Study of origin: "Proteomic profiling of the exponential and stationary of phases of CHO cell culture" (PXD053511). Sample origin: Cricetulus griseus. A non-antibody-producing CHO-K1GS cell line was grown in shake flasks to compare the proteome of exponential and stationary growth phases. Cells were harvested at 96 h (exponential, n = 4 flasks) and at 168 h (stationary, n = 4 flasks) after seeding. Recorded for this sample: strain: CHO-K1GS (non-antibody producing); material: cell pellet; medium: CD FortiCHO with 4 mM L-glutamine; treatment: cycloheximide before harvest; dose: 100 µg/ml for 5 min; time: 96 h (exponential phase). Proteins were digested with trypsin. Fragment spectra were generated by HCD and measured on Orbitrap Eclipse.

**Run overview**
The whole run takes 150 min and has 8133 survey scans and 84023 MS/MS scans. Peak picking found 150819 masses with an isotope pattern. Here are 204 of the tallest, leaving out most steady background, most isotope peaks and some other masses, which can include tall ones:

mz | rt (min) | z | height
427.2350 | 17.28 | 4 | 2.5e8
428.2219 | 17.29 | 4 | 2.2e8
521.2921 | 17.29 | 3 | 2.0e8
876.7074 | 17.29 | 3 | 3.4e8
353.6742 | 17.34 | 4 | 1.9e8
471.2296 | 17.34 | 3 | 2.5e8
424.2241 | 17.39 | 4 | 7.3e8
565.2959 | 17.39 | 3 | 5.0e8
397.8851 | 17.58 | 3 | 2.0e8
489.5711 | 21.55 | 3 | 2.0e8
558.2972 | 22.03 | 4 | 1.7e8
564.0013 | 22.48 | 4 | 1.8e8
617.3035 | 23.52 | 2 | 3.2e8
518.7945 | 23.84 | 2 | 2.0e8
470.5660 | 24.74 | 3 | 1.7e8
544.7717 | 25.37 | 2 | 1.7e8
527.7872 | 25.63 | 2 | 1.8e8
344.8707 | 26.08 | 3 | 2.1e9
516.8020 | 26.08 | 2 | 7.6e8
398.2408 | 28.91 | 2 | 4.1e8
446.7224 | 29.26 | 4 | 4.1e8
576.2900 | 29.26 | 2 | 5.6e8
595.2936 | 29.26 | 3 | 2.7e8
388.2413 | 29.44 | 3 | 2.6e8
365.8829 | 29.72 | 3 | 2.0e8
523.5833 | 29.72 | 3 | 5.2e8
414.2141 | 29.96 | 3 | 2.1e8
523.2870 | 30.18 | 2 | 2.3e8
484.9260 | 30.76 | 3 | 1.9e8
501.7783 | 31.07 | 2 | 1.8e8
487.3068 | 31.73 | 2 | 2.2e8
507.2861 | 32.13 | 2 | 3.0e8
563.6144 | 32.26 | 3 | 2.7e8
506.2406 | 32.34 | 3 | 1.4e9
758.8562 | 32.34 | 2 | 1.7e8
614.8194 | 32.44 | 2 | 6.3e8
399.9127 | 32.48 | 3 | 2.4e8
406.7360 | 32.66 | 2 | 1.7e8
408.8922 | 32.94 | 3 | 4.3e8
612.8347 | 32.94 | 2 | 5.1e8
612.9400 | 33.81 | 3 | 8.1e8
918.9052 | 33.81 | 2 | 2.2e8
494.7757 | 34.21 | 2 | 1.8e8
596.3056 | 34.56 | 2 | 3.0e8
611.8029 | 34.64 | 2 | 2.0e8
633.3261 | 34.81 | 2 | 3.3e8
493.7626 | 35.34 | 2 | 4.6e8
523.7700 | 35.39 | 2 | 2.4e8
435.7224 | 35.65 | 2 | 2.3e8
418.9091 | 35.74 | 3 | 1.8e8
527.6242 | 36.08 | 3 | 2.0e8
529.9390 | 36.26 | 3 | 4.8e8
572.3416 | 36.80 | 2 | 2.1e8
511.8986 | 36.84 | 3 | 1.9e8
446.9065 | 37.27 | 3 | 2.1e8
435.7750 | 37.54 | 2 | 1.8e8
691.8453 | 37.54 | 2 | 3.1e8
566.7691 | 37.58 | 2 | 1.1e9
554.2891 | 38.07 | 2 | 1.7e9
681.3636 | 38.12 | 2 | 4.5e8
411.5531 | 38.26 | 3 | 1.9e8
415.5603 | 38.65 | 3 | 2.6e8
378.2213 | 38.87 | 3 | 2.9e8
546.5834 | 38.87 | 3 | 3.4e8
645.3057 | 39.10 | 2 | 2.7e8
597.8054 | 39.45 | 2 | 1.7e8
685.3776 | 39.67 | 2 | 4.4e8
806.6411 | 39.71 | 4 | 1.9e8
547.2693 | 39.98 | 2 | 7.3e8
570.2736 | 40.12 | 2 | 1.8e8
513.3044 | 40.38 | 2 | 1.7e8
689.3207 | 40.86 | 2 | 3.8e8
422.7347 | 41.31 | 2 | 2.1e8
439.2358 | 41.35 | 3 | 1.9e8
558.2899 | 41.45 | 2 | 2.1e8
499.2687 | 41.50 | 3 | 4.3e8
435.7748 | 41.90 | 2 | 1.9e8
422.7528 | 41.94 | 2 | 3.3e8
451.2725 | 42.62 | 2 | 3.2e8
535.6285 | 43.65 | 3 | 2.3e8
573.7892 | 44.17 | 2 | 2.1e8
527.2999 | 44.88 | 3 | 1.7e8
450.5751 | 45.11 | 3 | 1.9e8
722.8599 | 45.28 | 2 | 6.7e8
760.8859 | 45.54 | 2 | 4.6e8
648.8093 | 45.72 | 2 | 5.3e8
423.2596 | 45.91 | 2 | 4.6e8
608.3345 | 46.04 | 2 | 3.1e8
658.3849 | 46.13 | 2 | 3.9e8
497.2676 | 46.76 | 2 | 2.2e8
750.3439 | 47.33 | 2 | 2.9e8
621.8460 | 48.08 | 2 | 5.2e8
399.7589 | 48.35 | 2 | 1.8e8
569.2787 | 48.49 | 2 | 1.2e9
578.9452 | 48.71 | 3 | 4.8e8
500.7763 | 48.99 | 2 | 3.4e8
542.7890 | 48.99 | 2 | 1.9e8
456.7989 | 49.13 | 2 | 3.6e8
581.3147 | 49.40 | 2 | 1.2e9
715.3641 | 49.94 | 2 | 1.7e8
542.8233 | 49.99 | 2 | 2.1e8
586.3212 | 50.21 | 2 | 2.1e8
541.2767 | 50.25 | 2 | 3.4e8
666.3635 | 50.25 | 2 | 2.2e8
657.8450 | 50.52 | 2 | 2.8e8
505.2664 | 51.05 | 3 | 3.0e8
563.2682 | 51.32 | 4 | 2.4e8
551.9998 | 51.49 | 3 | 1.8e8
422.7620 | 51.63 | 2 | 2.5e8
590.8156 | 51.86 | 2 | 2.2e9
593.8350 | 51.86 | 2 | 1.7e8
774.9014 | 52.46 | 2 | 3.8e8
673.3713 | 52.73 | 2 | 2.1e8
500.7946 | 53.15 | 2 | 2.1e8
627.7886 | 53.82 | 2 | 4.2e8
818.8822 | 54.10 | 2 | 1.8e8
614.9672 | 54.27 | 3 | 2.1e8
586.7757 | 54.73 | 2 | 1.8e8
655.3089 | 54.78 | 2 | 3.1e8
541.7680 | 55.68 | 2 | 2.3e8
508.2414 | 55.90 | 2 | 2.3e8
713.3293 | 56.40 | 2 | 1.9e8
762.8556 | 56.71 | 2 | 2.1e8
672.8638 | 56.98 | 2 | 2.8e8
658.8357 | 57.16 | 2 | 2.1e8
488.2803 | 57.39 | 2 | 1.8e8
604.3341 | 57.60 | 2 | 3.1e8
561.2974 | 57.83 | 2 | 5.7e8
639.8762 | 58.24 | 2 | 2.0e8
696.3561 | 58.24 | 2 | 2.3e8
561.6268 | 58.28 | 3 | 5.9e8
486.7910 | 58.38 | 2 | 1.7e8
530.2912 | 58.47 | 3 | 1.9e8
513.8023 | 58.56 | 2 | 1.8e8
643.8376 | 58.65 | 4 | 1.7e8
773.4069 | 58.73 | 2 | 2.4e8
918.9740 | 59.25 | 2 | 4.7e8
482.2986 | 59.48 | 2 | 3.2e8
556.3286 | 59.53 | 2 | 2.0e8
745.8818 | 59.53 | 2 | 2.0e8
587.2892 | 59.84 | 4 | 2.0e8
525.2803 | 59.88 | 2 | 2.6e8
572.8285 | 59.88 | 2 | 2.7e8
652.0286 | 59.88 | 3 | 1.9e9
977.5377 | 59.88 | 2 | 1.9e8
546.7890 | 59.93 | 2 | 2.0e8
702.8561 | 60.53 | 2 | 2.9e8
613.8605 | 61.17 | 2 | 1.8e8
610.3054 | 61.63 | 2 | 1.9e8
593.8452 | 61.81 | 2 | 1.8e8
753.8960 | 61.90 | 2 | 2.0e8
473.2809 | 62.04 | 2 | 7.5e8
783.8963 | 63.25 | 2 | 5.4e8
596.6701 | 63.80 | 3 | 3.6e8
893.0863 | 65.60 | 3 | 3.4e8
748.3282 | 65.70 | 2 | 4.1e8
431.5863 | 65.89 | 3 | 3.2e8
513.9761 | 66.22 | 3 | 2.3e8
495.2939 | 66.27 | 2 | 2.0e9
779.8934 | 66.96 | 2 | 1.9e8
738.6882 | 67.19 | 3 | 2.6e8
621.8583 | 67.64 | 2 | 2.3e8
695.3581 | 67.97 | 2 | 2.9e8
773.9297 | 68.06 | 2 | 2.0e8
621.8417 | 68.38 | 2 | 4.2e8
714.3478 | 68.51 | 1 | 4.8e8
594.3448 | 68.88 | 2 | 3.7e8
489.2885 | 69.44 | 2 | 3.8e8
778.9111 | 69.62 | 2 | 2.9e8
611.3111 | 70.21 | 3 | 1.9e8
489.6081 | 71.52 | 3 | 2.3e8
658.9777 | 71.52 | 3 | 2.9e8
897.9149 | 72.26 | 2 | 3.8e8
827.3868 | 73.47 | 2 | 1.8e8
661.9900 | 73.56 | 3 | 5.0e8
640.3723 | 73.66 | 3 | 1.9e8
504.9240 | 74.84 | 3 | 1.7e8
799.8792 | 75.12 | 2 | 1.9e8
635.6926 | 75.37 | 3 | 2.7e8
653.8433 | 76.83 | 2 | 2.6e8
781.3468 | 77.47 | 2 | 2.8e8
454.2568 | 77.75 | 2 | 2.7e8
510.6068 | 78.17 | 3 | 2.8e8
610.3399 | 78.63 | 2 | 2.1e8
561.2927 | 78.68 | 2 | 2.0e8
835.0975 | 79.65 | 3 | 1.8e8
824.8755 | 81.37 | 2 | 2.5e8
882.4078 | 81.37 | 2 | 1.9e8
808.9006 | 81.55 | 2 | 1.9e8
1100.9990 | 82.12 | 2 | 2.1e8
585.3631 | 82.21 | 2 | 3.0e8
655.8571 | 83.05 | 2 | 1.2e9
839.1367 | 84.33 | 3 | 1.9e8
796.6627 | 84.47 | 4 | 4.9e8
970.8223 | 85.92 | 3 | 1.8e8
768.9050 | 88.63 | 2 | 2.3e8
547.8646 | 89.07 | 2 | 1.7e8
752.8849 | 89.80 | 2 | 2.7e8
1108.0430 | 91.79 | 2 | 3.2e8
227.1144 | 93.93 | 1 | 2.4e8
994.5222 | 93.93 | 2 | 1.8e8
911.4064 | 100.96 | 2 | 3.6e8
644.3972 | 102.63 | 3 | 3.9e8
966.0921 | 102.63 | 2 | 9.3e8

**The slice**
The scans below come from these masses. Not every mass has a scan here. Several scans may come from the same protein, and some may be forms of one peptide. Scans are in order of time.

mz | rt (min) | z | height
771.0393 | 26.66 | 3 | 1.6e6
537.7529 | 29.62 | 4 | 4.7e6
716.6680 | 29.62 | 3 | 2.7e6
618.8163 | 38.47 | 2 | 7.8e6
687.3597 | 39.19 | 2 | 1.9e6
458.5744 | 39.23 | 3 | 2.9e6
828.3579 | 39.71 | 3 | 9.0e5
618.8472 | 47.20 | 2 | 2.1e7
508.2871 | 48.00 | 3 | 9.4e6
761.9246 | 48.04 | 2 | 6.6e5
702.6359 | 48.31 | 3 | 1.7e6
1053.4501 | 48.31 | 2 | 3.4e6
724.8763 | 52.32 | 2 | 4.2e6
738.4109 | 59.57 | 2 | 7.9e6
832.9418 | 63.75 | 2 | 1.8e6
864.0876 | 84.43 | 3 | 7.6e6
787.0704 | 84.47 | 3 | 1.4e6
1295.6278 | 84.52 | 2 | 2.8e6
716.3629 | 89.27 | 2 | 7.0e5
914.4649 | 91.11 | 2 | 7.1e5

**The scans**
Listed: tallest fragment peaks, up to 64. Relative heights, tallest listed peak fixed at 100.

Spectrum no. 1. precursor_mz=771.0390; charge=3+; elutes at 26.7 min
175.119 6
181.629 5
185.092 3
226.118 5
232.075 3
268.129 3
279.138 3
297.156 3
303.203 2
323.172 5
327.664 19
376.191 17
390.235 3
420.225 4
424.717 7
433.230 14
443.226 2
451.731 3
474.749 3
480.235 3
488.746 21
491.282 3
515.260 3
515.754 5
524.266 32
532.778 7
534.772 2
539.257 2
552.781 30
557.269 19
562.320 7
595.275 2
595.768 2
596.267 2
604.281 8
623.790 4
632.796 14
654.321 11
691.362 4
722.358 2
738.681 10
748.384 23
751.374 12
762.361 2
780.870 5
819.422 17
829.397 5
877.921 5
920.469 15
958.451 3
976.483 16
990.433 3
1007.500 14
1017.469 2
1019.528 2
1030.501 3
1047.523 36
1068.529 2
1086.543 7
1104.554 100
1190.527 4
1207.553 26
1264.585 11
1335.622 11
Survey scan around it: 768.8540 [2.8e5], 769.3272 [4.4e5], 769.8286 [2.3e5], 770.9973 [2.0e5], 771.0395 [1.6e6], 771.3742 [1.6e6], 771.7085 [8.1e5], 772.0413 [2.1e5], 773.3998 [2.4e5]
Matched peaks: y3 at 303.203; y4 at 390.235; y5 at 491.282; y6 at 562.320; y7 at 691.362; y8 at 748.384; y9 at 819.422; y10 at 920.469; y11 at 1007.500; y12 at 1104.554; y12^2 at 552.781; y13 at 1264.585; y13^2 at 632.796; y14 at 1335.622; y16^2 at 780.870; y17^2 at 829.397; y18^2 at 877.921; b4 at 443.226; b6 at 557.269; b6^2 at 279.138; b7 at 654.321; b7^2 at 327.664; b8 at 751.374; b8^2 at 376.191; b9^2 at 424.717; b10 at 976.483; b10^2 at 488.746; b11 at 1047.523; b11^2 at 524.266; b12 at 1207.553; b12^2 at 604.281; y10-H2O^2 at 451.731; y12-H2O at 1086.543; y13-H2O^2 at 623.790; b3-H2O at 297.156; b6-H2O at 539.257; b10-NH3^2 at 480.235; b11-NH3 at 1030.501; b11-H2O^2 at 515.260; b11-NH3^2 at 515.754; b12-NH3 at 1190.527; b12-H2O^2 at 595.275; b12-NH3^2 at 595.768; a11 at 1019.528; int(PS) at 185.092; int(PQ) at 226.118; int(AC[Carbamidomethyl]) at 232.075; int(PPQ) at 323.172; int(PPPQ) at 420.225; b12-NH3^2 13C at 596.267
Top hit: KGEQGGPPPQAC[Carbamidomethyl]PSTAGEATSGVK (confident)
Protein: Translation initiation factor eIF2B subunit delta (Eif2b4, A0A8C2MHI5)

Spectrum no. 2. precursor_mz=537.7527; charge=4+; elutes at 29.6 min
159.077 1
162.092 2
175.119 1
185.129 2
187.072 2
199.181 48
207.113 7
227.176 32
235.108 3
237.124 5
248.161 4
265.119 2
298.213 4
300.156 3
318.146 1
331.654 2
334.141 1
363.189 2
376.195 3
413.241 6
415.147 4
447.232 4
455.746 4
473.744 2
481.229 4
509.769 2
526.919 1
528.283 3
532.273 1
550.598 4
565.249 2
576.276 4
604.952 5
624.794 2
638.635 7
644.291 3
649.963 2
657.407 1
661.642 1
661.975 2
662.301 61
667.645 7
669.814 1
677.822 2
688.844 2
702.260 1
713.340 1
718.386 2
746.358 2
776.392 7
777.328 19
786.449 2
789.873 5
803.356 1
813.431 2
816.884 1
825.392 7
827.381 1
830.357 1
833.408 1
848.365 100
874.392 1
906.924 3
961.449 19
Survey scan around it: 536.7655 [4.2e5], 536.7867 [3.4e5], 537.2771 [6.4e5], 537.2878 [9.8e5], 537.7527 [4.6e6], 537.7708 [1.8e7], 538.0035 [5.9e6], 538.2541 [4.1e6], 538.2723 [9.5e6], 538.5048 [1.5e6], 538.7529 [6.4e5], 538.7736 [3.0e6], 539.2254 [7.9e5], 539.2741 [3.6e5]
Matched peaks: y1 at 175.119; y4 at 376.195; y5 at 447.232; y6 at 576.276; y8 at 776.392; y10^2 at 509.769; y12^2 at 624.794; y13^2 at 688.844; y14^2 at 746.358; y15^2 at 789.873; y15^3 at 526.919; y16^2 at 825.392; y16^3 at 550.598; y17^2 at 906.924; y17^3 at 604.952; y18^3 at 638.635; y19^3 at 667.645; b2 at 235.108; y16-NH3^2 at 816.884; b3-H2O at 318.146; a2 at 207.113
Top hit: FSTYASDKDDNKLSEASGGR (confident)
Protein: Zinc finger CCCH domain-containing protein 15 (Zc3h15, A0A3L7HGA2)
Probably mixed in: ILADPSDDTK, charge 2, m/z 537.77; its peaks: b2 at 227.176; y2 at 248.161; b3 at 298.213; y3 at 363.189; b4 at 413.241; y5 at 565.249; y6 at 662.301; y7 at 777.328; b8 at 827.381; y8 at 848.365; y9 at 961.449

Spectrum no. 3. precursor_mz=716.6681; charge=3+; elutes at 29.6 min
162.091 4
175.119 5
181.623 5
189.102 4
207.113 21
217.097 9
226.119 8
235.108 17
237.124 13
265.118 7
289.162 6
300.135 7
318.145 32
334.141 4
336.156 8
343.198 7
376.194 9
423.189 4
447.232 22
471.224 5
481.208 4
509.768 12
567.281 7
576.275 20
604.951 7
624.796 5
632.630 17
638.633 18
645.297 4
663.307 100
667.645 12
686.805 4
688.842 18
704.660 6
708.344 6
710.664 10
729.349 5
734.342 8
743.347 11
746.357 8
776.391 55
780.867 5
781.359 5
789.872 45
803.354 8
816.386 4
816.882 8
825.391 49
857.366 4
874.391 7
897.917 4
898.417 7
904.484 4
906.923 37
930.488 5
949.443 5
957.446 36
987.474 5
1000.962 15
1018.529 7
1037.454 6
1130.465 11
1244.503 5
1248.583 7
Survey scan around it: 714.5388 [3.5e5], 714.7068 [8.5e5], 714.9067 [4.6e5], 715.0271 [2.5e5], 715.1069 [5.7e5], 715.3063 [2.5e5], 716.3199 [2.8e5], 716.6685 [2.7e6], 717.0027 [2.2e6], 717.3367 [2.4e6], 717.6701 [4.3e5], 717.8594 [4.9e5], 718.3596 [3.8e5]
The same neutral mass as scan 2, in a different charge state and at about the same time. Shared peaks include that scan's y13^2, y14^2, y15^2, y16^2, y17^2, y17^3, y18^3 and y19^3.
Matched peaks: y1 at 175.119; y3 at 289.162; y4 at 376.194; y5 at 447.232; y6 at 576.275; y7 at 663.307; y8 at 776.391; y9 at 904.484; y10 at 1018.529; y10^2 at 509.768; y11^2 at 567.281; y12 at 1248.583; y12^2 at 624.796; y13^2 at 688.842; y14^2 at 746.357; y15^2 at 789.872; y16^2 at 825.391; y17^2 at 906.923; y17^3 at 604.951; y18^2 at 957.446; y18^3 at 638.633; y19^2 at 1000.962; y19^3 at 667.645; b2 at 235.108; b3 at 336.156; b10 at 1130.465; b11 at 1244.503; b12^2 at 686.805; b13^2 at 743.347; y7-H2O at 645.297; y15-H2O^2 at 780.867; y15-NH3^2 at 781.359; y16-H2O^2 at 816.386; y16-NH3^2 at 816.882; y17-H2O^2 at 897.917; y17-NH3^2 at 898.417; b2-H2O at 217.097; b3-H2O at 318.145; b4-H2O at 481.208; b13-H2O^2 at 734.342; a2 at 207.113; p-H2O^3 at 710.664; int(TY-CO) at 237.124; int(TY) at 265.118; int(STYA) at 423.189
Top hit: FSTYASDKDDNKLSEASGGR (confident)
Protein: Zinc finger CCCH domain-containing protein 15 (Zc3h15, A0A3L7HGA2)

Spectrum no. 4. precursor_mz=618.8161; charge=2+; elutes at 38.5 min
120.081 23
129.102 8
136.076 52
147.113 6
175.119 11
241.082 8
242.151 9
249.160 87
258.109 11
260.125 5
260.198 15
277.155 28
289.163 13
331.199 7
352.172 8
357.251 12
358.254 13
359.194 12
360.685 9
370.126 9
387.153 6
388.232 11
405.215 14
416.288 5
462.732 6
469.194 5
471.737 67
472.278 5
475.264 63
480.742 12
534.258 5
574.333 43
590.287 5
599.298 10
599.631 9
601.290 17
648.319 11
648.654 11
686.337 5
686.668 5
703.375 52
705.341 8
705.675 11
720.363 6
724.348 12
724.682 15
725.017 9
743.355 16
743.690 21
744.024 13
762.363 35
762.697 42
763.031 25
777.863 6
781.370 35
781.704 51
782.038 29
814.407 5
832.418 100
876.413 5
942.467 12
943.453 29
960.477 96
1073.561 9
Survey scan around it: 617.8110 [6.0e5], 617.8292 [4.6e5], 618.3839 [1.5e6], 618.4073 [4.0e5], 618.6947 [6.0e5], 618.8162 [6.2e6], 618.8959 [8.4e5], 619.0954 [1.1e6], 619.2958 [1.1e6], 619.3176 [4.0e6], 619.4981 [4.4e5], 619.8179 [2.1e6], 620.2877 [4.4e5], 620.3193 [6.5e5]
Matched peaks: y1 at 175.119; y2 at 289.163; y3 at 388.232; y4 at 475.264; y5 at 574.333; y6 at 703.375; y7 at 832.418; y8 at 960.477; y8^2 at 480.742; y9 at 1073.561; b2 at 277.155; b3 at 405.215; b4 at 534.258; b6 at 762.363; y7-H2O at 814.407; y8-H2O at 942.467; y8-NH3 at 943.453; y8-H2O^2 at 471.737; a2 at 249.160; int(LQ) at 242.151; int(QE) at 258.109; int(QEE) at 387.153; Imm-Y at 136.076
Top hit: YLQEEVSVNR (confident)
Protein: Septin-9 (Septin9, A0A9J7JUL8)

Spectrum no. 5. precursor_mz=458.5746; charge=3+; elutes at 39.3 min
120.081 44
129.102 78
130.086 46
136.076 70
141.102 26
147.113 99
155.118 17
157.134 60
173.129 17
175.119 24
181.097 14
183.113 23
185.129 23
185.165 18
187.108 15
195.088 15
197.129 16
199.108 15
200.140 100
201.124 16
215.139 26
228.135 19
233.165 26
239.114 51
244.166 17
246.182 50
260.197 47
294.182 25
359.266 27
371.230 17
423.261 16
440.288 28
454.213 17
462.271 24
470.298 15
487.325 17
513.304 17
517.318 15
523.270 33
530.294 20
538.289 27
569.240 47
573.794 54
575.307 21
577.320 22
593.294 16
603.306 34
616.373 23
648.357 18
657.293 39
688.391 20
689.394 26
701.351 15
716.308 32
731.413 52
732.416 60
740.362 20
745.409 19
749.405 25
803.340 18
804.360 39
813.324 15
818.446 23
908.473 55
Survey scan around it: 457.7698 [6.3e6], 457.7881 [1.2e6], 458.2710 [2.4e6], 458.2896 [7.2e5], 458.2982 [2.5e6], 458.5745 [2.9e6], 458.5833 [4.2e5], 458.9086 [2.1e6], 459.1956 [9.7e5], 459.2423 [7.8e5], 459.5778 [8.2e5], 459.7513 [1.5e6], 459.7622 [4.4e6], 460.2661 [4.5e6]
Matched peaks: y1 at 147.113; y2 at 246.182; y3 at 359.266; y4 at 487.325; y4^2 at 244.166; y5 at 616.373; y6 at 745.409; y7 at 908.473; y8^2 at 523.270; y9^2 at 573.794; b2 at 228.135; y1-H2O at 129.102; y1-NH3 at 130.086; y4-NH3 at 470.298; a2 at 200.140; Imm-Y at 136.076
Top hit: NITHYEEQLVK (confident)
Protein: cAMP-dependent protein kinase type II-alpha regulatory subunit (H671_4g13289, A0A061I570)

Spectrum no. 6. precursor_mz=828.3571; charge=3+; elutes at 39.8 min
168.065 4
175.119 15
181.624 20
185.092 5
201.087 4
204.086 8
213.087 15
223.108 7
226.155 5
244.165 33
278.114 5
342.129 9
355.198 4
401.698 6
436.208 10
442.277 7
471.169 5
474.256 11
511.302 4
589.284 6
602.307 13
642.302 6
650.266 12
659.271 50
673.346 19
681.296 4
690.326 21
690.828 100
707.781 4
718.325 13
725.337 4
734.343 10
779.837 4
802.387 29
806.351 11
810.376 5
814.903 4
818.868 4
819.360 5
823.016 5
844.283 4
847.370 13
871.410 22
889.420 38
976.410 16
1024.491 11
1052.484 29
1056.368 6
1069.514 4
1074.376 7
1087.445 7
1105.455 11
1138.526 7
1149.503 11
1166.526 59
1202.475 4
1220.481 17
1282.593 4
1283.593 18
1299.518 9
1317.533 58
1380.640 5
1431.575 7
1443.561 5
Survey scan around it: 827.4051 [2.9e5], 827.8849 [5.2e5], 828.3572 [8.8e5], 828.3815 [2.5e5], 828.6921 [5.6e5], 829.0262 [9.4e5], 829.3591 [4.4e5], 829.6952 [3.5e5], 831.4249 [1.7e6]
Matched peaks: y2 at 244.165; y4 at 474.256; y5 at 589.284; y6 at 718.325; y7 at 847.370; y8 at 976.410; y9 at 1105.455; y10 at 1220.481; y11 at 1317.533; y11^2 at 659.271; y12 at 1431.575; b4 at 442.277; b5 at 602.307; b6 at 673.346; b7 at 802.387; b7^2 at 401.698; b8 at 889.420; b9 at 1052.484; b10 at 1166.526; y2-H2O at 226.155; y3-H2O at 355.198; y9-H2O at 1087.445; y10-H2O at 1202.475; y11-H2O at 1299.518; y11-H2O^2 at 650.266; y12-NH3^2 at 707.781; b8-H2O at 871.410; b8-H2O^2 at 436.208; b10-NH3 at 1149.503; b12-NH3^2 at 681.296; a9 at 1024.491; a10 at 1138.526; int(PD-CO) at 185.092; int(AE) at 201.087; int(PD) at 213.087; int(YN) at 278.114; int(PDE) at 342.129; int(PDEE) at 471.169
Top hit: RVSVC[Carbamidomethyl]AESYNPDEEEEDTEPK (confident)
Protein: cAMP-dependent protein kinase type II-alpha regulatory subunit (H671_4g13289, A0A061I570)

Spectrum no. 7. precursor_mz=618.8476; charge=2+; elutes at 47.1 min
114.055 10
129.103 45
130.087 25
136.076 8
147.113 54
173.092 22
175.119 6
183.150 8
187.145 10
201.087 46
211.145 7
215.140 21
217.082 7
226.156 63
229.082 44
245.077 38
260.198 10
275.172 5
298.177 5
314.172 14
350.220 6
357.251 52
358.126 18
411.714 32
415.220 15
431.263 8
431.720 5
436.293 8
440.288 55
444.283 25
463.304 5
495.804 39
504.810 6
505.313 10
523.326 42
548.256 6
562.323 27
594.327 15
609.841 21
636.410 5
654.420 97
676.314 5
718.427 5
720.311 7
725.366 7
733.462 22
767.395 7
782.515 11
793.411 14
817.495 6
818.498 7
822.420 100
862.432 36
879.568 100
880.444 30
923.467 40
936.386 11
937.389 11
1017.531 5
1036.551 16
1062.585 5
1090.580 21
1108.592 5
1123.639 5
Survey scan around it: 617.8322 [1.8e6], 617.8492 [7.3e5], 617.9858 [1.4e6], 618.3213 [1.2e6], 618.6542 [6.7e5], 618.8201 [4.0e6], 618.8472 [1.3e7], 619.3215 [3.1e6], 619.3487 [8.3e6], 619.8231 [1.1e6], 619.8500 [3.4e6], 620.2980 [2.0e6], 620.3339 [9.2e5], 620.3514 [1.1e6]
Matched peaks: y1 at 147.113; y2 at 260.198; y3 at 357.251; y4 at 444.283; y6 at 654.420; y7 at 782.515; y8 at 879.568; y8^2 at 440.288; y9^2 at 504.810; y10 at 1123.639; y10^2 at 562.323; b1 at 114.055; b2 at 229.082; b3 at 358.126; b7 at 793.411; b8 at 880.444; b10 at 1090.580; y1-H2O at 129.103; y1-NH3 at 130.087; y6-H2O at 636.410; y9-H2O^2 at 495.804; b8-H2O at 862.432; b8-H2O^2 at 431.720; a2 at 201.087; a10 at 1062.585; p-H2O^2 at 609.841; int(PI-CO) at 183.150; int(PI) at 211.145; int(DE-CO) at 217.082; int(PK) at 226.156; int(DE) at 245.077; int(PIS) at 298.177; int(PKPI) at 436.293; int(PKPIS) at 523.326
Top hit: [Acetyl]-ADEPKPISPLK (confident)
Protein: cAMP-dependent protein kinase type II-alpha regulatory subunit (H671_4g13289, A0A061I570)
Probably mixed in: AEITPMYGVQK, charge 2, m/z 618.82; its peaks: y2 at 275.172; b3 at 314.172; b4 at 415.220; y4 at 431.263; y5 at 594.327; y6 at 725.366; y7 at 822.420; y8 at 923.467; y9 at 1036.551

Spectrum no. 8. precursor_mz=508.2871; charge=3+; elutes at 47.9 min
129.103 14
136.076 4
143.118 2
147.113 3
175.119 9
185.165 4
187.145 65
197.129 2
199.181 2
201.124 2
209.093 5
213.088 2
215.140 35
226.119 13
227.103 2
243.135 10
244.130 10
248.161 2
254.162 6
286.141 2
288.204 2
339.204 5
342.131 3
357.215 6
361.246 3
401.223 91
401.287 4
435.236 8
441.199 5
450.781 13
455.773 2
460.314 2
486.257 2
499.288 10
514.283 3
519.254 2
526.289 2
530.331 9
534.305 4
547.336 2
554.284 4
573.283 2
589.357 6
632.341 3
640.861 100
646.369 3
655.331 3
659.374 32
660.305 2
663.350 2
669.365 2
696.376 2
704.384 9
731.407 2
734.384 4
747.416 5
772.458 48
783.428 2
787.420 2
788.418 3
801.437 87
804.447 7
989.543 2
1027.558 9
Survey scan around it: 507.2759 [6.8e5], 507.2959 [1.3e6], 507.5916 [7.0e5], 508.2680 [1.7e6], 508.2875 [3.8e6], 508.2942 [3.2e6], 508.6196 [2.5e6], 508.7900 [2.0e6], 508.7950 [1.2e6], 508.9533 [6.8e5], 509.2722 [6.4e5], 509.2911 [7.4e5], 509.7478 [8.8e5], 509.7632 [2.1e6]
Matched peaks: y1 at 175.119; y3 at 435.236; y4 at 534.305; y5 at 663.350; y6 at 734.384; y9 at 1027.558; y9^2 at 514.283; y11^2 at 640.861; b2 at 243.135; b9 at 989.543; y11-NH3^2 at 632.341; y12-H2O^2 at 696.376; a2 at 215.140; int(PRPPV) at 547.336; Imm-Y at 136.076
Top hit: LEPRPPVAEVPYR (confident)
Protein: Septin-9 (Septin9, A0A9J7JUL8)

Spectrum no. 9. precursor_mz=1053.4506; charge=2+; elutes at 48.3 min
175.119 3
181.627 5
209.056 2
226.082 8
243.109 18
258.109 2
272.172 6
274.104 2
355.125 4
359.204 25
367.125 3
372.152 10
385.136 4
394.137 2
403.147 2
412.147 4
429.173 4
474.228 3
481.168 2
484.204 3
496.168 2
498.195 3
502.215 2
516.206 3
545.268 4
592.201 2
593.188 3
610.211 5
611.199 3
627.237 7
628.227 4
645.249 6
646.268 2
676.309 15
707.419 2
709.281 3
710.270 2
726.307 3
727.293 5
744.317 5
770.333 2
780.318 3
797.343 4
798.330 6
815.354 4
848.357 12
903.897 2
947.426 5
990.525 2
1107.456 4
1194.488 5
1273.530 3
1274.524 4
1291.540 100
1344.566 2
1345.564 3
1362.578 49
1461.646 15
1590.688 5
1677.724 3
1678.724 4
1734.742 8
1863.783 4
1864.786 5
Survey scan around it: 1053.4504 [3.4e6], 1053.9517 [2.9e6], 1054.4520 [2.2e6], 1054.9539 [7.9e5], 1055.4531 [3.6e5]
Matched peaks: y1 at 175.119; y2 at 272.172; y3 at 359.204; y4 at 474.228; y5 at 545.268; y6 at 676.309; y8 at 848.357; y9 at 947.426; y10 at 1107.456; y11 at 1194.488; y12 at 1291.540; y12^2 at 646.268; y13 at 1362.578; y14 at 1461.646; y15 at 1590.688; y16 at 1677.724; y17 at 1734.742; y18 at 1863.783; b2 at 243.109; b3 at 372.152; b4 at 429.173; b5 at 516.206; b6 at 645.249; b7 at 744.317; b8 at 815.354; y12-H2O at 1273.530; y12-NH3 at 1274.524; y13-H2O at 1344.566; b2-NH3 at 226.082; b3-NH3 at 355.125; b4-NH3 at 412.147; b5-H2O at 498.195; b6-H2O at 627.237; b6-NH3 at 628.227; b7-H2O at 726.307; b7-NH3 at 727.293; b8-H2O at 797.343; b8-NH3 at 798.330; int(QE) at 258.109; int(EGS) at 274.104; int(EGSE) at 403.147; y13-H2O 13C at 1345.564; y16 13C at 1678.724; y18 13C at 1864.786
Top hit: NQEGSEVAPSC[Carbamidomethyl]VGDMADSPR (confident)
Protein: Septin-9 (Septin9, A0A9J7JUL8)

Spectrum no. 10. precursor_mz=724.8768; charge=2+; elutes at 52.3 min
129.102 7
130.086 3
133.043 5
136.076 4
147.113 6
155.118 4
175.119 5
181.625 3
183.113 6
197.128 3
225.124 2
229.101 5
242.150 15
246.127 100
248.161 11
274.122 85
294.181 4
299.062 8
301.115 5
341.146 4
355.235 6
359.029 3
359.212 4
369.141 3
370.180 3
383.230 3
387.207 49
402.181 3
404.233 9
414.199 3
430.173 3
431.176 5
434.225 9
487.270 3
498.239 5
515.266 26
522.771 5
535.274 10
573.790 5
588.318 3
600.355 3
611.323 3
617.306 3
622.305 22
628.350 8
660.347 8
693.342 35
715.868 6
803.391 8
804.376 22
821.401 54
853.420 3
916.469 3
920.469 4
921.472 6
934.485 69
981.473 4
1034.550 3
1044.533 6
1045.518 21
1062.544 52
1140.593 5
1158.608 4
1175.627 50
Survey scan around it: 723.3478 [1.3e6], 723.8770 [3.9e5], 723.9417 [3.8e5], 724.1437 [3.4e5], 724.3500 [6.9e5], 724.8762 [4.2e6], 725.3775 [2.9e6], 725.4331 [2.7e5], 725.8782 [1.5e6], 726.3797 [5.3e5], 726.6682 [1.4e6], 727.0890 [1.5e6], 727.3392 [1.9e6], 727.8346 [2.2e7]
Matched peaks: y1 at 147.113; y2 at 248.161; y4 at 434.225; y5 at 535.274; y6 at 622.305; y7 at 693.342; y8 at 821.401; y9 at 934.485; y10 at 1062.544; y11 at 1175.627; y11^2 at 588.318; b2 at 274.122; b3 at 387.207; b4 at 515.266; b5 at 628.350; y1-H2O at 129.102; y1-NH3 at 130.086; y8-H2O at 803.391; y8-NH3 at 804.376; y9-H2O at 916.469; y10-H2O at 1044.533; y10-NH3 at 1045.518; y10-H2O^2 at 522.771; y11-NH3 at 1158.608; b4-NH3 at 498.239; b5-NH3 at 611.323; a1 at 133.043; a2 at 246.127; a3 at 359.212; a4 at 487.270; a5 at 600.355; p-H2O^2 at 715.868; int(LQ) at 242.150; int(LLQ) at 355.235
Top hit: C[Carbamidomethyl]LLQIQASTGETK (confident)
Protein: a variant or close relative of cAMP-dependent protein kinase type II-alpha regulatory subunit (H671_4g13289, A0A061I570)

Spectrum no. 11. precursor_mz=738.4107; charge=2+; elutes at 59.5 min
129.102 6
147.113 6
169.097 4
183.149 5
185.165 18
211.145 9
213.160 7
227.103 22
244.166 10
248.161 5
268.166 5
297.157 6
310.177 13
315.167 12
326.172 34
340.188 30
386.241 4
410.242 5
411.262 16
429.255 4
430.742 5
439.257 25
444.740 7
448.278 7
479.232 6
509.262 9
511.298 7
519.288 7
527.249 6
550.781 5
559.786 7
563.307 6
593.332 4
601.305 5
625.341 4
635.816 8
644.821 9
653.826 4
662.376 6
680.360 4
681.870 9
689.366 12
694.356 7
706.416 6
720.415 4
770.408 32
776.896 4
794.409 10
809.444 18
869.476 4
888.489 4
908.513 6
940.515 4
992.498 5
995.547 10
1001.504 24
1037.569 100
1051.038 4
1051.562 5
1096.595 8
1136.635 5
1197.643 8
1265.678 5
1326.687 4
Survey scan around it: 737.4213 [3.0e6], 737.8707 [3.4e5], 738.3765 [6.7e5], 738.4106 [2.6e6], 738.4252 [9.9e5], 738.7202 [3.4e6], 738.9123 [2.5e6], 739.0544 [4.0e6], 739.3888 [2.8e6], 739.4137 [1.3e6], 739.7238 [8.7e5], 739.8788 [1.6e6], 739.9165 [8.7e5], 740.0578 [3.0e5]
Matched peaks: y1 at 147.113; y2 at 244.166; y4 at 386.241; y8 at 770.408; y9 at 869.476; y10 at 940.515; y11 at 1037.569; y11^2 at 519.288; y12 at 1136.635; y13 at 1265.678; y14^2 at 681.870; b2 at 211.145; b3 at 340.188; b4 at 439.257; b7 at 706.416; y1-H2O at 129.102; a2 at 183.149; a4 at 411.262; int(VPA) at 268.166; int(PEV) at 326.172; int(PATDAA) at 527.249; int(PEVPAV) at 593.332
Top hit: IPEVPAVPATDAAPK (confident)
Protein: Septin-9 (Septin9, A0A9J7JUL8)
Probably mixed in: LVSNHSLHETTSVFVDSLTK, charge 3, m/z 738.72; its peaks: b2 at 213.160; y2 at 248.161; y4 at 448.278; y5 at 563.307; y6 at 662.376; y7 at 809.444; y8 at 908.513; y9 at 995.547; y10 at 1096.595; y11 at 1197.643; y12 at 1326.687

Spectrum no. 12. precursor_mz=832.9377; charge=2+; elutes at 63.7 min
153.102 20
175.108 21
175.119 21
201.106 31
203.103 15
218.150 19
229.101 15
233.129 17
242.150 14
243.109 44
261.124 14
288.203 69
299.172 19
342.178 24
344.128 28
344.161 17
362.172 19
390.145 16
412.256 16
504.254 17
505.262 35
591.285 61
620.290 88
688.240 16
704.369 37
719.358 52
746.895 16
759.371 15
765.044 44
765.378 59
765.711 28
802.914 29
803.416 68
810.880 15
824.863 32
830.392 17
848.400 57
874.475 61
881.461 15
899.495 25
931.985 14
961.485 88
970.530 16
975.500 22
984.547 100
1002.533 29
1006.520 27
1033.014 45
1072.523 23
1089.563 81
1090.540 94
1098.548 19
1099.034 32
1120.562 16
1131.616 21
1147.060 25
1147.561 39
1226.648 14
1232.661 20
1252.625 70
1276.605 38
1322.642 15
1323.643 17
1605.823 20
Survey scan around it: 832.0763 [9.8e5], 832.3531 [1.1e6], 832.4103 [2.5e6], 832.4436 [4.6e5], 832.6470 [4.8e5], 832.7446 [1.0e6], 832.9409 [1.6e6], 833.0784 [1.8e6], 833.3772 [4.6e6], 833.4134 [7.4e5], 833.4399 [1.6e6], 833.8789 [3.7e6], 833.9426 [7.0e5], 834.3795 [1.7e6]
Matched peaks: y1 at 175.119; y5 at 504.254; y6 at 591.285; y7 at 704.369; y9 at 874.475; y10 at 1002.533; y11 at 1089.563; y12 at 1252.625; b2-H2O at 153.102; int(QGL) at 299.172; int(QGLI) at 412.256
Top hit: LGLQ[Deamidated]YSQGLISGSNAR (tentative); or LGLQYSQGLISGSNAR with an M+1 precursor (tentative)
Either deamidation, or the instrument picked a heavier isotope.
Protein: Translation initiation factor eIF2B subunit delta (Eif2b4, A0A8C2MHI5)

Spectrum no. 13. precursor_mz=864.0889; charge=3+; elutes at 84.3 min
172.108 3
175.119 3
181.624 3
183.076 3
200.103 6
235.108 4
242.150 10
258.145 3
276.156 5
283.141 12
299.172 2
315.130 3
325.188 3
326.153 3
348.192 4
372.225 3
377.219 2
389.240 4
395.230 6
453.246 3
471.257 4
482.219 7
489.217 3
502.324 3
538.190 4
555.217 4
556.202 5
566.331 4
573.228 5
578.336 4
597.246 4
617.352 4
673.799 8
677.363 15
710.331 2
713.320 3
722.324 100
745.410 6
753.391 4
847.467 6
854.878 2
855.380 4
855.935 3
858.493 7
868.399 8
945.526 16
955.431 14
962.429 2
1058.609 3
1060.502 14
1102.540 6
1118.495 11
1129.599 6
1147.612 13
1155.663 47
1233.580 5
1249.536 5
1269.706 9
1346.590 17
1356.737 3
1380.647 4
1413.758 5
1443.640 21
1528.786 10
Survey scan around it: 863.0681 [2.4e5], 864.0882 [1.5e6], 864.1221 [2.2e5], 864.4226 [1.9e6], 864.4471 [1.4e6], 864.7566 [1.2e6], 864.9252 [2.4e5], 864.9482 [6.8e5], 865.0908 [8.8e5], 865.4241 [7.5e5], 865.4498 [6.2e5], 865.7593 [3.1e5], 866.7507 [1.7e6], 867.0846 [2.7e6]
Matched peaks: y1 at 175.119; y3 at 482.219; y4 at 597.246; y5 at 710.331; y7 at 868.399; y8 at 955.431; y9 at 1118.495; y10 at 1249.536; y11 at 1346.590; y11^2 at 673.799; y12 at 1443.640; y12^2 at 722.324; y19^2 at 1060.502; b2 at 242.150; b4 at 471.257; b11 at 1147.612; y12-H2O^2 at 713.320; y15-NH3^2 at 854.878; b3-H2O at 325.188; b4-H2O at 453.246; b8-H2O at 847.467; b11-H2O at 1129.599; int(PGQ) at 283.141; int(PPM) at 326.153; int(PPSL) at 395.230; int(PPMY) at 489.217; y15-NH3^2 13C at 855.380
Top hit: LQTQPPSLPGQPPMYSGTIDC[Carbamidomethyl]FR (confident)
Protein: cAMP-dependent protein kinase type II-alpha regulatory subunit (H671_4g13289, A0A061I570)
Probably mixed in: AQDGSNPLSLQDLIEK, charge 2, m/z 864.45; its peaks: b2 at 200.103; y2 at 276.156; b3 at 315.130; y3 at 389.240; y4 at 502.324; b6 at 573.228; y5 at 617.352; y6 at 745.410; y7 at 858.493; y8 at 945.526; y9 at 1058.609; y10 at 1155.663; y11 at 1269.706; y12 at 1356.737; y13 at 1413.758; y14 at 1528.786

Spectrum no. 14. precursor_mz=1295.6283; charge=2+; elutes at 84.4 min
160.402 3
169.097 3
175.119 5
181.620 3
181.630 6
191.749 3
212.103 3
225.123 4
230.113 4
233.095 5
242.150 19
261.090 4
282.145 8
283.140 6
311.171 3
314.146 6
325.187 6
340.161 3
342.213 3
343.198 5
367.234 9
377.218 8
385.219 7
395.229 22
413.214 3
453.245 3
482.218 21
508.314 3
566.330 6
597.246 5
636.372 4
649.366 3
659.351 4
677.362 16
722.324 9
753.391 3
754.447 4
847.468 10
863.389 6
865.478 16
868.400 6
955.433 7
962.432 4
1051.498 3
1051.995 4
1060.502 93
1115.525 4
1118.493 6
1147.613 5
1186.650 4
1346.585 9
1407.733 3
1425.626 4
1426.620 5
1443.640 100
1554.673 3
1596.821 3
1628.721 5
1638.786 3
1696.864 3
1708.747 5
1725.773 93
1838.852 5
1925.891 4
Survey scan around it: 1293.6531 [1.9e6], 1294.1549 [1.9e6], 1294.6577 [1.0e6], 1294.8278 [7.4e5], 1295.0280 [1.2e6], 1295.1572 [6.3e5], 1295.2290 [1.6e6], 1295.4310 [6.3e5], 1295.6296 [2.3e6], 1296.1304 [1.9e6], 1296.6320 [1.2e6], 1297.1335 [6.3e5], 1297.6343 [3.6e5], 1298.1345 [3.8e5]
The same neutral mass as scan 13, in a different charge state and at about the same time. The peaks in common include scan 13's y4, y7, y8, y9, y11, y12, y12^2 and y19^2.
Matched peaks: y1 at 175.119; y3 at 482.218; y4 at 597.246; y7 at 868.400; y8 at 955.433; y9 at 1118.493; y11 at 1346.585; y12 at 1443.640; y12^2 at 722.324; y14 at 1628.721; y15 at 1725.773; y15^2 at 863.389; y16 at 1838.852; y17 at 1925.891; y19^2 at 1060.502; b2 at 242.150; b3 at 343.198; b8 at 865.478; b11 at 1147.613; y12-H2O at 1425.626; y12-NH3 at 1426.620; y13-NH3 at 1554.673; y15-NH3 at 1708.747; y19-H2O^2 at 1051.498; y19-NH3^2 at 1051.995; y20-H2O^2 at 1115.525; b2-NH3 at 225.123; b3-H2O at 325.187; b4-H2O at 453.245; b8-H2O at 847.468; int(QT-H2O) at 212.103; int(QT) at 230.113; int(PPS) at 282.145; int(PGQ) at 283.140; int(PPSL) at 395.229
Top hit: LQTQPPSLPGQPPMYSGTIDC[Carbamidomethyl]FR (confident)
Protein: cAMP-dependent protein kinase type II-alpha regulatory subunit (H671_4g13289, A0A061I570)

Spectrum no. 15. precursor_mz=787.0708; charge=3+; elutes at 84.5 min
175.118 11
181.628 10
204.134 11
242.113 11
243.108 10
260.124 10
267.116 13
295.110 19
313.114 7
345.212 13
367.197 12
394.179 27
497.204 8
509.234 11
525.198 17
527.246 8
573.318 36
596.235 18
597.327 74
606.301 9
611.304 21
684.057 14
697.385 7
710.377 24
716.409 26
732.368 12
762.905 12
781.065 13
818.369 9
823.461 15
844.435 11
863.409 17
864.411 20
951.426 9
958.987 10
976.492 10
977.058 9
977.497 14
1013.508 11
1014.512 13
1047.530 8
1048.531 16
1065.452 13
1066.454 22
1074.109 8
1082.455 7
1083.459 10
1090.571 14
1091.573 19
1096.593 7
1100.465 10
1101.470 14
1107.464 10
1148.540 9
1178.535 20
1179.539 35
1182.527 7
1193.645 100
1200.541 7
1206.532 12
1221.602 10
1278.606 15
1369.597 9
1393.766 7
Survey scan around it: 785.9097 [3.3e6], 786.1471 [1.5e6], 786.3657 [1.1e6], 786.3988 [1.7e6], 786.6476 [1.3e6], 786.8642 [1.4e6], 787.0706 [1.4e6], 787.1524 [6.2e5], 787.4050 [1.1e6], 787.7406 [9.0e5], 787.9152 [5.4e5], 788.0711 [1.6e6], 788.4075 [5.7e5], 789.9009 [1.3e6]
Matched peaks: y1 at 175.118; y5 at 573.318; y6 at 710.377; y7 at 823.461; y10 at 1096.593; y11 at 1193.645; y11^2 at 597.327; y13 at 1393.766; y13^2 at 697.385; y14^2 at 762.905; y15^2 at 844.435; y17^2 at 958.987; b2 at 243.108; b3-NH3 at 313.114; b5-NH3 at 527.246; b7-NH3 at 818.369; b10-H2O at 1148.540; p-H2O^3 at 781.065
Top hit: QNSLTQYMSIPSSVIHPAMVR (confident)
Protein: Translation initiation factor eIF2B subunit delta (Eif2b4, A0A8C2MHI5)

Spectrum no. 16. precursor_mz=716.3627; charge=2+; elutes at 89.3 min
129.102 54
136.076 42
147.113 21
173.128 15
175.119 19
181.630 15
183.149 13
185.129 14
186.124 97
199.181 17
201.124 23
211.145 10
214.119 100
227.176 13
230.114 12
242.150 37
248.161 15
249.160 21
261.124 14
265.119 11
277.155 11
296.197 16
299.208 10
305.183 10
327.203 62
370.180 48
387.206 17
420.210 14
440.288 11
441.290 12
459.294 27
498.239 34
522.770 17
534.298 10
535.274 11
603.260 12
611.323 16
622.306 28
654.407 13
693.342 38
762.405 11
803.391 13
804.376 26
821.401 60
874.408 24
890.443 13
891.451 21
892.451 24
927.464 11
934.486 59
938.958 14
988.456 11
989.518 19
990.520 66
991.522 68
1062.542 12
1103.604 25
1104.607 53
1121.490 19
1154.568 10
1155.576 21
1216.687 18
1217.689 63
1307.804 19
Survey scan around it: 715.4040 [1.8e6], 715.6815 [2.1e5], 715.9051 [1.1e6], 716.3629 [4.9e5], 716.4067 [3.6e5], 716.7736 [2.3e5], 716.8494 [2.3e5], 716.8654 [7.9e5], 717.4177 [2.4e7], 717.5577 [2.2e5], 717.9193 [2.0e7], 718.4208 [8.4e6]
Compared with scan 10, the neutral mass is about 17.03 Da lighter. The peaks in common include scan 10's y1, y2, y5, y6, y7, y8, y9 and y10. Shifted by that mass: scan 10's b3 to 370.180, b4 to 498.239, b5 to 611.323.
Matched peaks: y1 at 147.113; y2 at 248.161; y5 at 535.274; y6 at 622.306; y7 at 693.342; y8 at 821.401; y9 at 934.486; y10 at 1062.542; b3 at 370.180; b4 at 498.239; b5 at 611.323; y1-H2O at 129.102; y8-H2O at 803.391; y8-NH3 at 804.376; y10-H2O^2 at 522.770
Top hit: C[Pyro-carbamidomethyl]LLQIQASTGETK (leaning)
Protein: a variant or close relative of cAMP-dependent protein kinase type II-alpha regulatory subunit (H671_4g13289, A0A061I570), if the peptide is right

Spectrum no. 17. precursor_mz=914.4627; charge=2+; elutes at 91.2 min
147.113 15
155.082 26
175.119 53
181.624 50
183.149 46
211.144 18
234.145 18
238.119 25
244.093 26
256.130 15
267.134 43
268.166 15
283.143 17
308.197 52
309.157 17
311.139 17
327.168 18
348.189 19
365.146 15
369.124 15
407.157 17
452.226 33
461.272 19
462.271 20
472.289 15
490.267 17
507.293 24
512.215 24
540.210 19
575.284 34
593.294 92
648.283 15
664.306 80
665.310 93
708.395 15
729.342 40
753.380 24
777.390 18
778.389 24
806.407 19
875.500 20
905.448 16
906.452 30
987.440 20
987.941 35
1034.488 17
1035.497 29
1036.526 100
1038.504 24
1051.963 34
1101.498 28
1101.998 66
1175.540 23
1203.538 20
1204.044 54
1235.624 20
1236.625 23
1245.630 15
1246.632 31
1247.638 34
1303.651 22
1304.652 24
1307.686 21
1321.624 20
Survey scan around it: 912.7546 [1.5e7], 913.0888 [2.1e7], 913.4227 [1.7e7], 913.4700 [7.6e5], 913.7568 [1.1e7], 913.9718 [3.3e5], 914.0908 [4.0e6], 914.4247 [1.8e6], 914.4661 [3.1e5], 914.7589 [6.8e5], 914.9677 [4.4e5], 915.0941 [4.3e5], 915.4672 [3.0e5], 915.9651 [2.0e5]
Matched peaks: y2 at 267.134; y6 at 593.294; y14 at 1321.624; b5 at 507.293; b9 at 875.500; b13 at 1235.624; y6-H2O at 575.284; b5-NH3 at 490.267; p-H2O^2 at 905.448; b13 13C at 1236.625
Top hit: QAPPLPTGLSASDPGTATF (tentative)
Protein: Nuclear factor 1 (I79_008352, G3HCY4), if the peptide is right

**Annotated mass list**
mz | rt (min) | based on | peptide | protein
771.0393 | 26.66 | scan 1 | KGEQGGPPPQAC[Carbamidomethyl]PSTAGEATSGVK | Eif2b4
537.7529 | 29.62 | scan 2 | FSTYASDKDDNKLSEASGGR | Zc3h15
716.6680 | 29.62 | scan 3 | FSTYASDKDDNKLSEASGGR | Zc3h15
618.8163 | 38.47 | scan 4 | YLQEEVSVNR | Septin9
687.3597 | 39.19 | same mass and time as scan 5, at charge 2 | NITHYEEQLVK | cAMP-dependent protein kinase type II-alpha regulatory subunit (A0A061I570)
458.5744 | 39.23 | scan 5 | NITHYEEQLVK | cAMP-dependent protein kinase type II-alpha regulatory subunit (A0A061I570)
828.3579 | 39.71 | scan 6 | RVSVC[Carbamidomethyl]AESYNPDEEEEDTEPK | cAMP-dependent protein kinase type II-alpha regulatory subunit (A0A061I570)
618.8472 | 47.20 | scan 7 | [Acetyl]-ADEPKPISPLK | cAMP-dependent protein kinase type II-alpha regulatory subunit (A0A061I570)
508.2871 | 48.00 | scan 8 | LEPRPPVAEVPYR | Septin9
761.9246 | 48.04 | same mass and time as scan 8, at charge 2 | LEPRPPVAEVPYR | Septin9
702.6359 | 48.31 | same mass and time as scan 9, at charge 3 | NQEGSEVAPSC[Carbamidomethyl]VGDMADSPR | Septin9
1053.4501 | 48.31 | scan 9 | NQEGSEVAPSC[Carbamidomethyl]VGDMADSPR | Septin9
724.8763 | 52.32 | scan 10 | C[Carbamidomethyl]LLQIQASTGETK | a variant or close relative of cAMP-dependent protein kinase type II-alpha regulatory subunit (A0A061I570)
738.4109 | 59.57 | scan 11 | IPEVPAVPATDAAPK | Septin9
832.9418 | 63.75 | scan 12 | LGLQ[Deamidated]YSQGLISGSNAR (uncertain) | Eif2b4
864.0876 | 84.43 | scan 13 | LQTQPPSLPGQPPMYSGTIDC[Carbamidomethyl]FR | cAMP-dependent protein kinase type II-alpha regulatory subunit (A0A061I570)
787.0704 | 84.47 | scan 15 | QNSLTQYMSIPSSVIHPAMVR | Eif2b4
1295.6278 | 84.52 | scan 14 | LQTQPPSLPGQPPMYSGTIDC[Carbamidomethyl]FR | cAMP-dependent protein kinase type II-alpha regulatory subunit (A0A061I570)
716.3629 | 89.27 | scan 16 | C[Pyro-carbamidomethyl]LLQIQASTGETK (uncertain) | a variant or close relative of cAMP-dependent protein kinase type II-alpha regulatory subunit (A0A061I570), if the peptide is right
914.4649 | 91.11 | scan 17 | QAPPLPTGLSASDPGTATF (uncertain) | Nuclear factor 1 (G3HCY4), if the peptide is right

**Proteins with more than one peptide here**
- Scans 1, 12 and 15: 3 peptides of Translation initiation factor eIF2B subunit delta (Eif2b4, A0A8C2MHI5). These scans cover residues 140-163 and 211-247 of its 545 residues.
- Scans 4, 8, 9 and 11: 4 peptides of Septin-9 (Septin9, A0A9J7JUL8). These scans cover residues 195-209, 245-277 and 410-419 of its 606 residues.
- Scans 5, 6, 7, 10, 13 and 14: 5 peptides of cAMP-dependent protein kinase type II-alpha regulatory subunit (H671_4g13289, A0A061I570) or of its close relatives. Scan 16 may belong here too.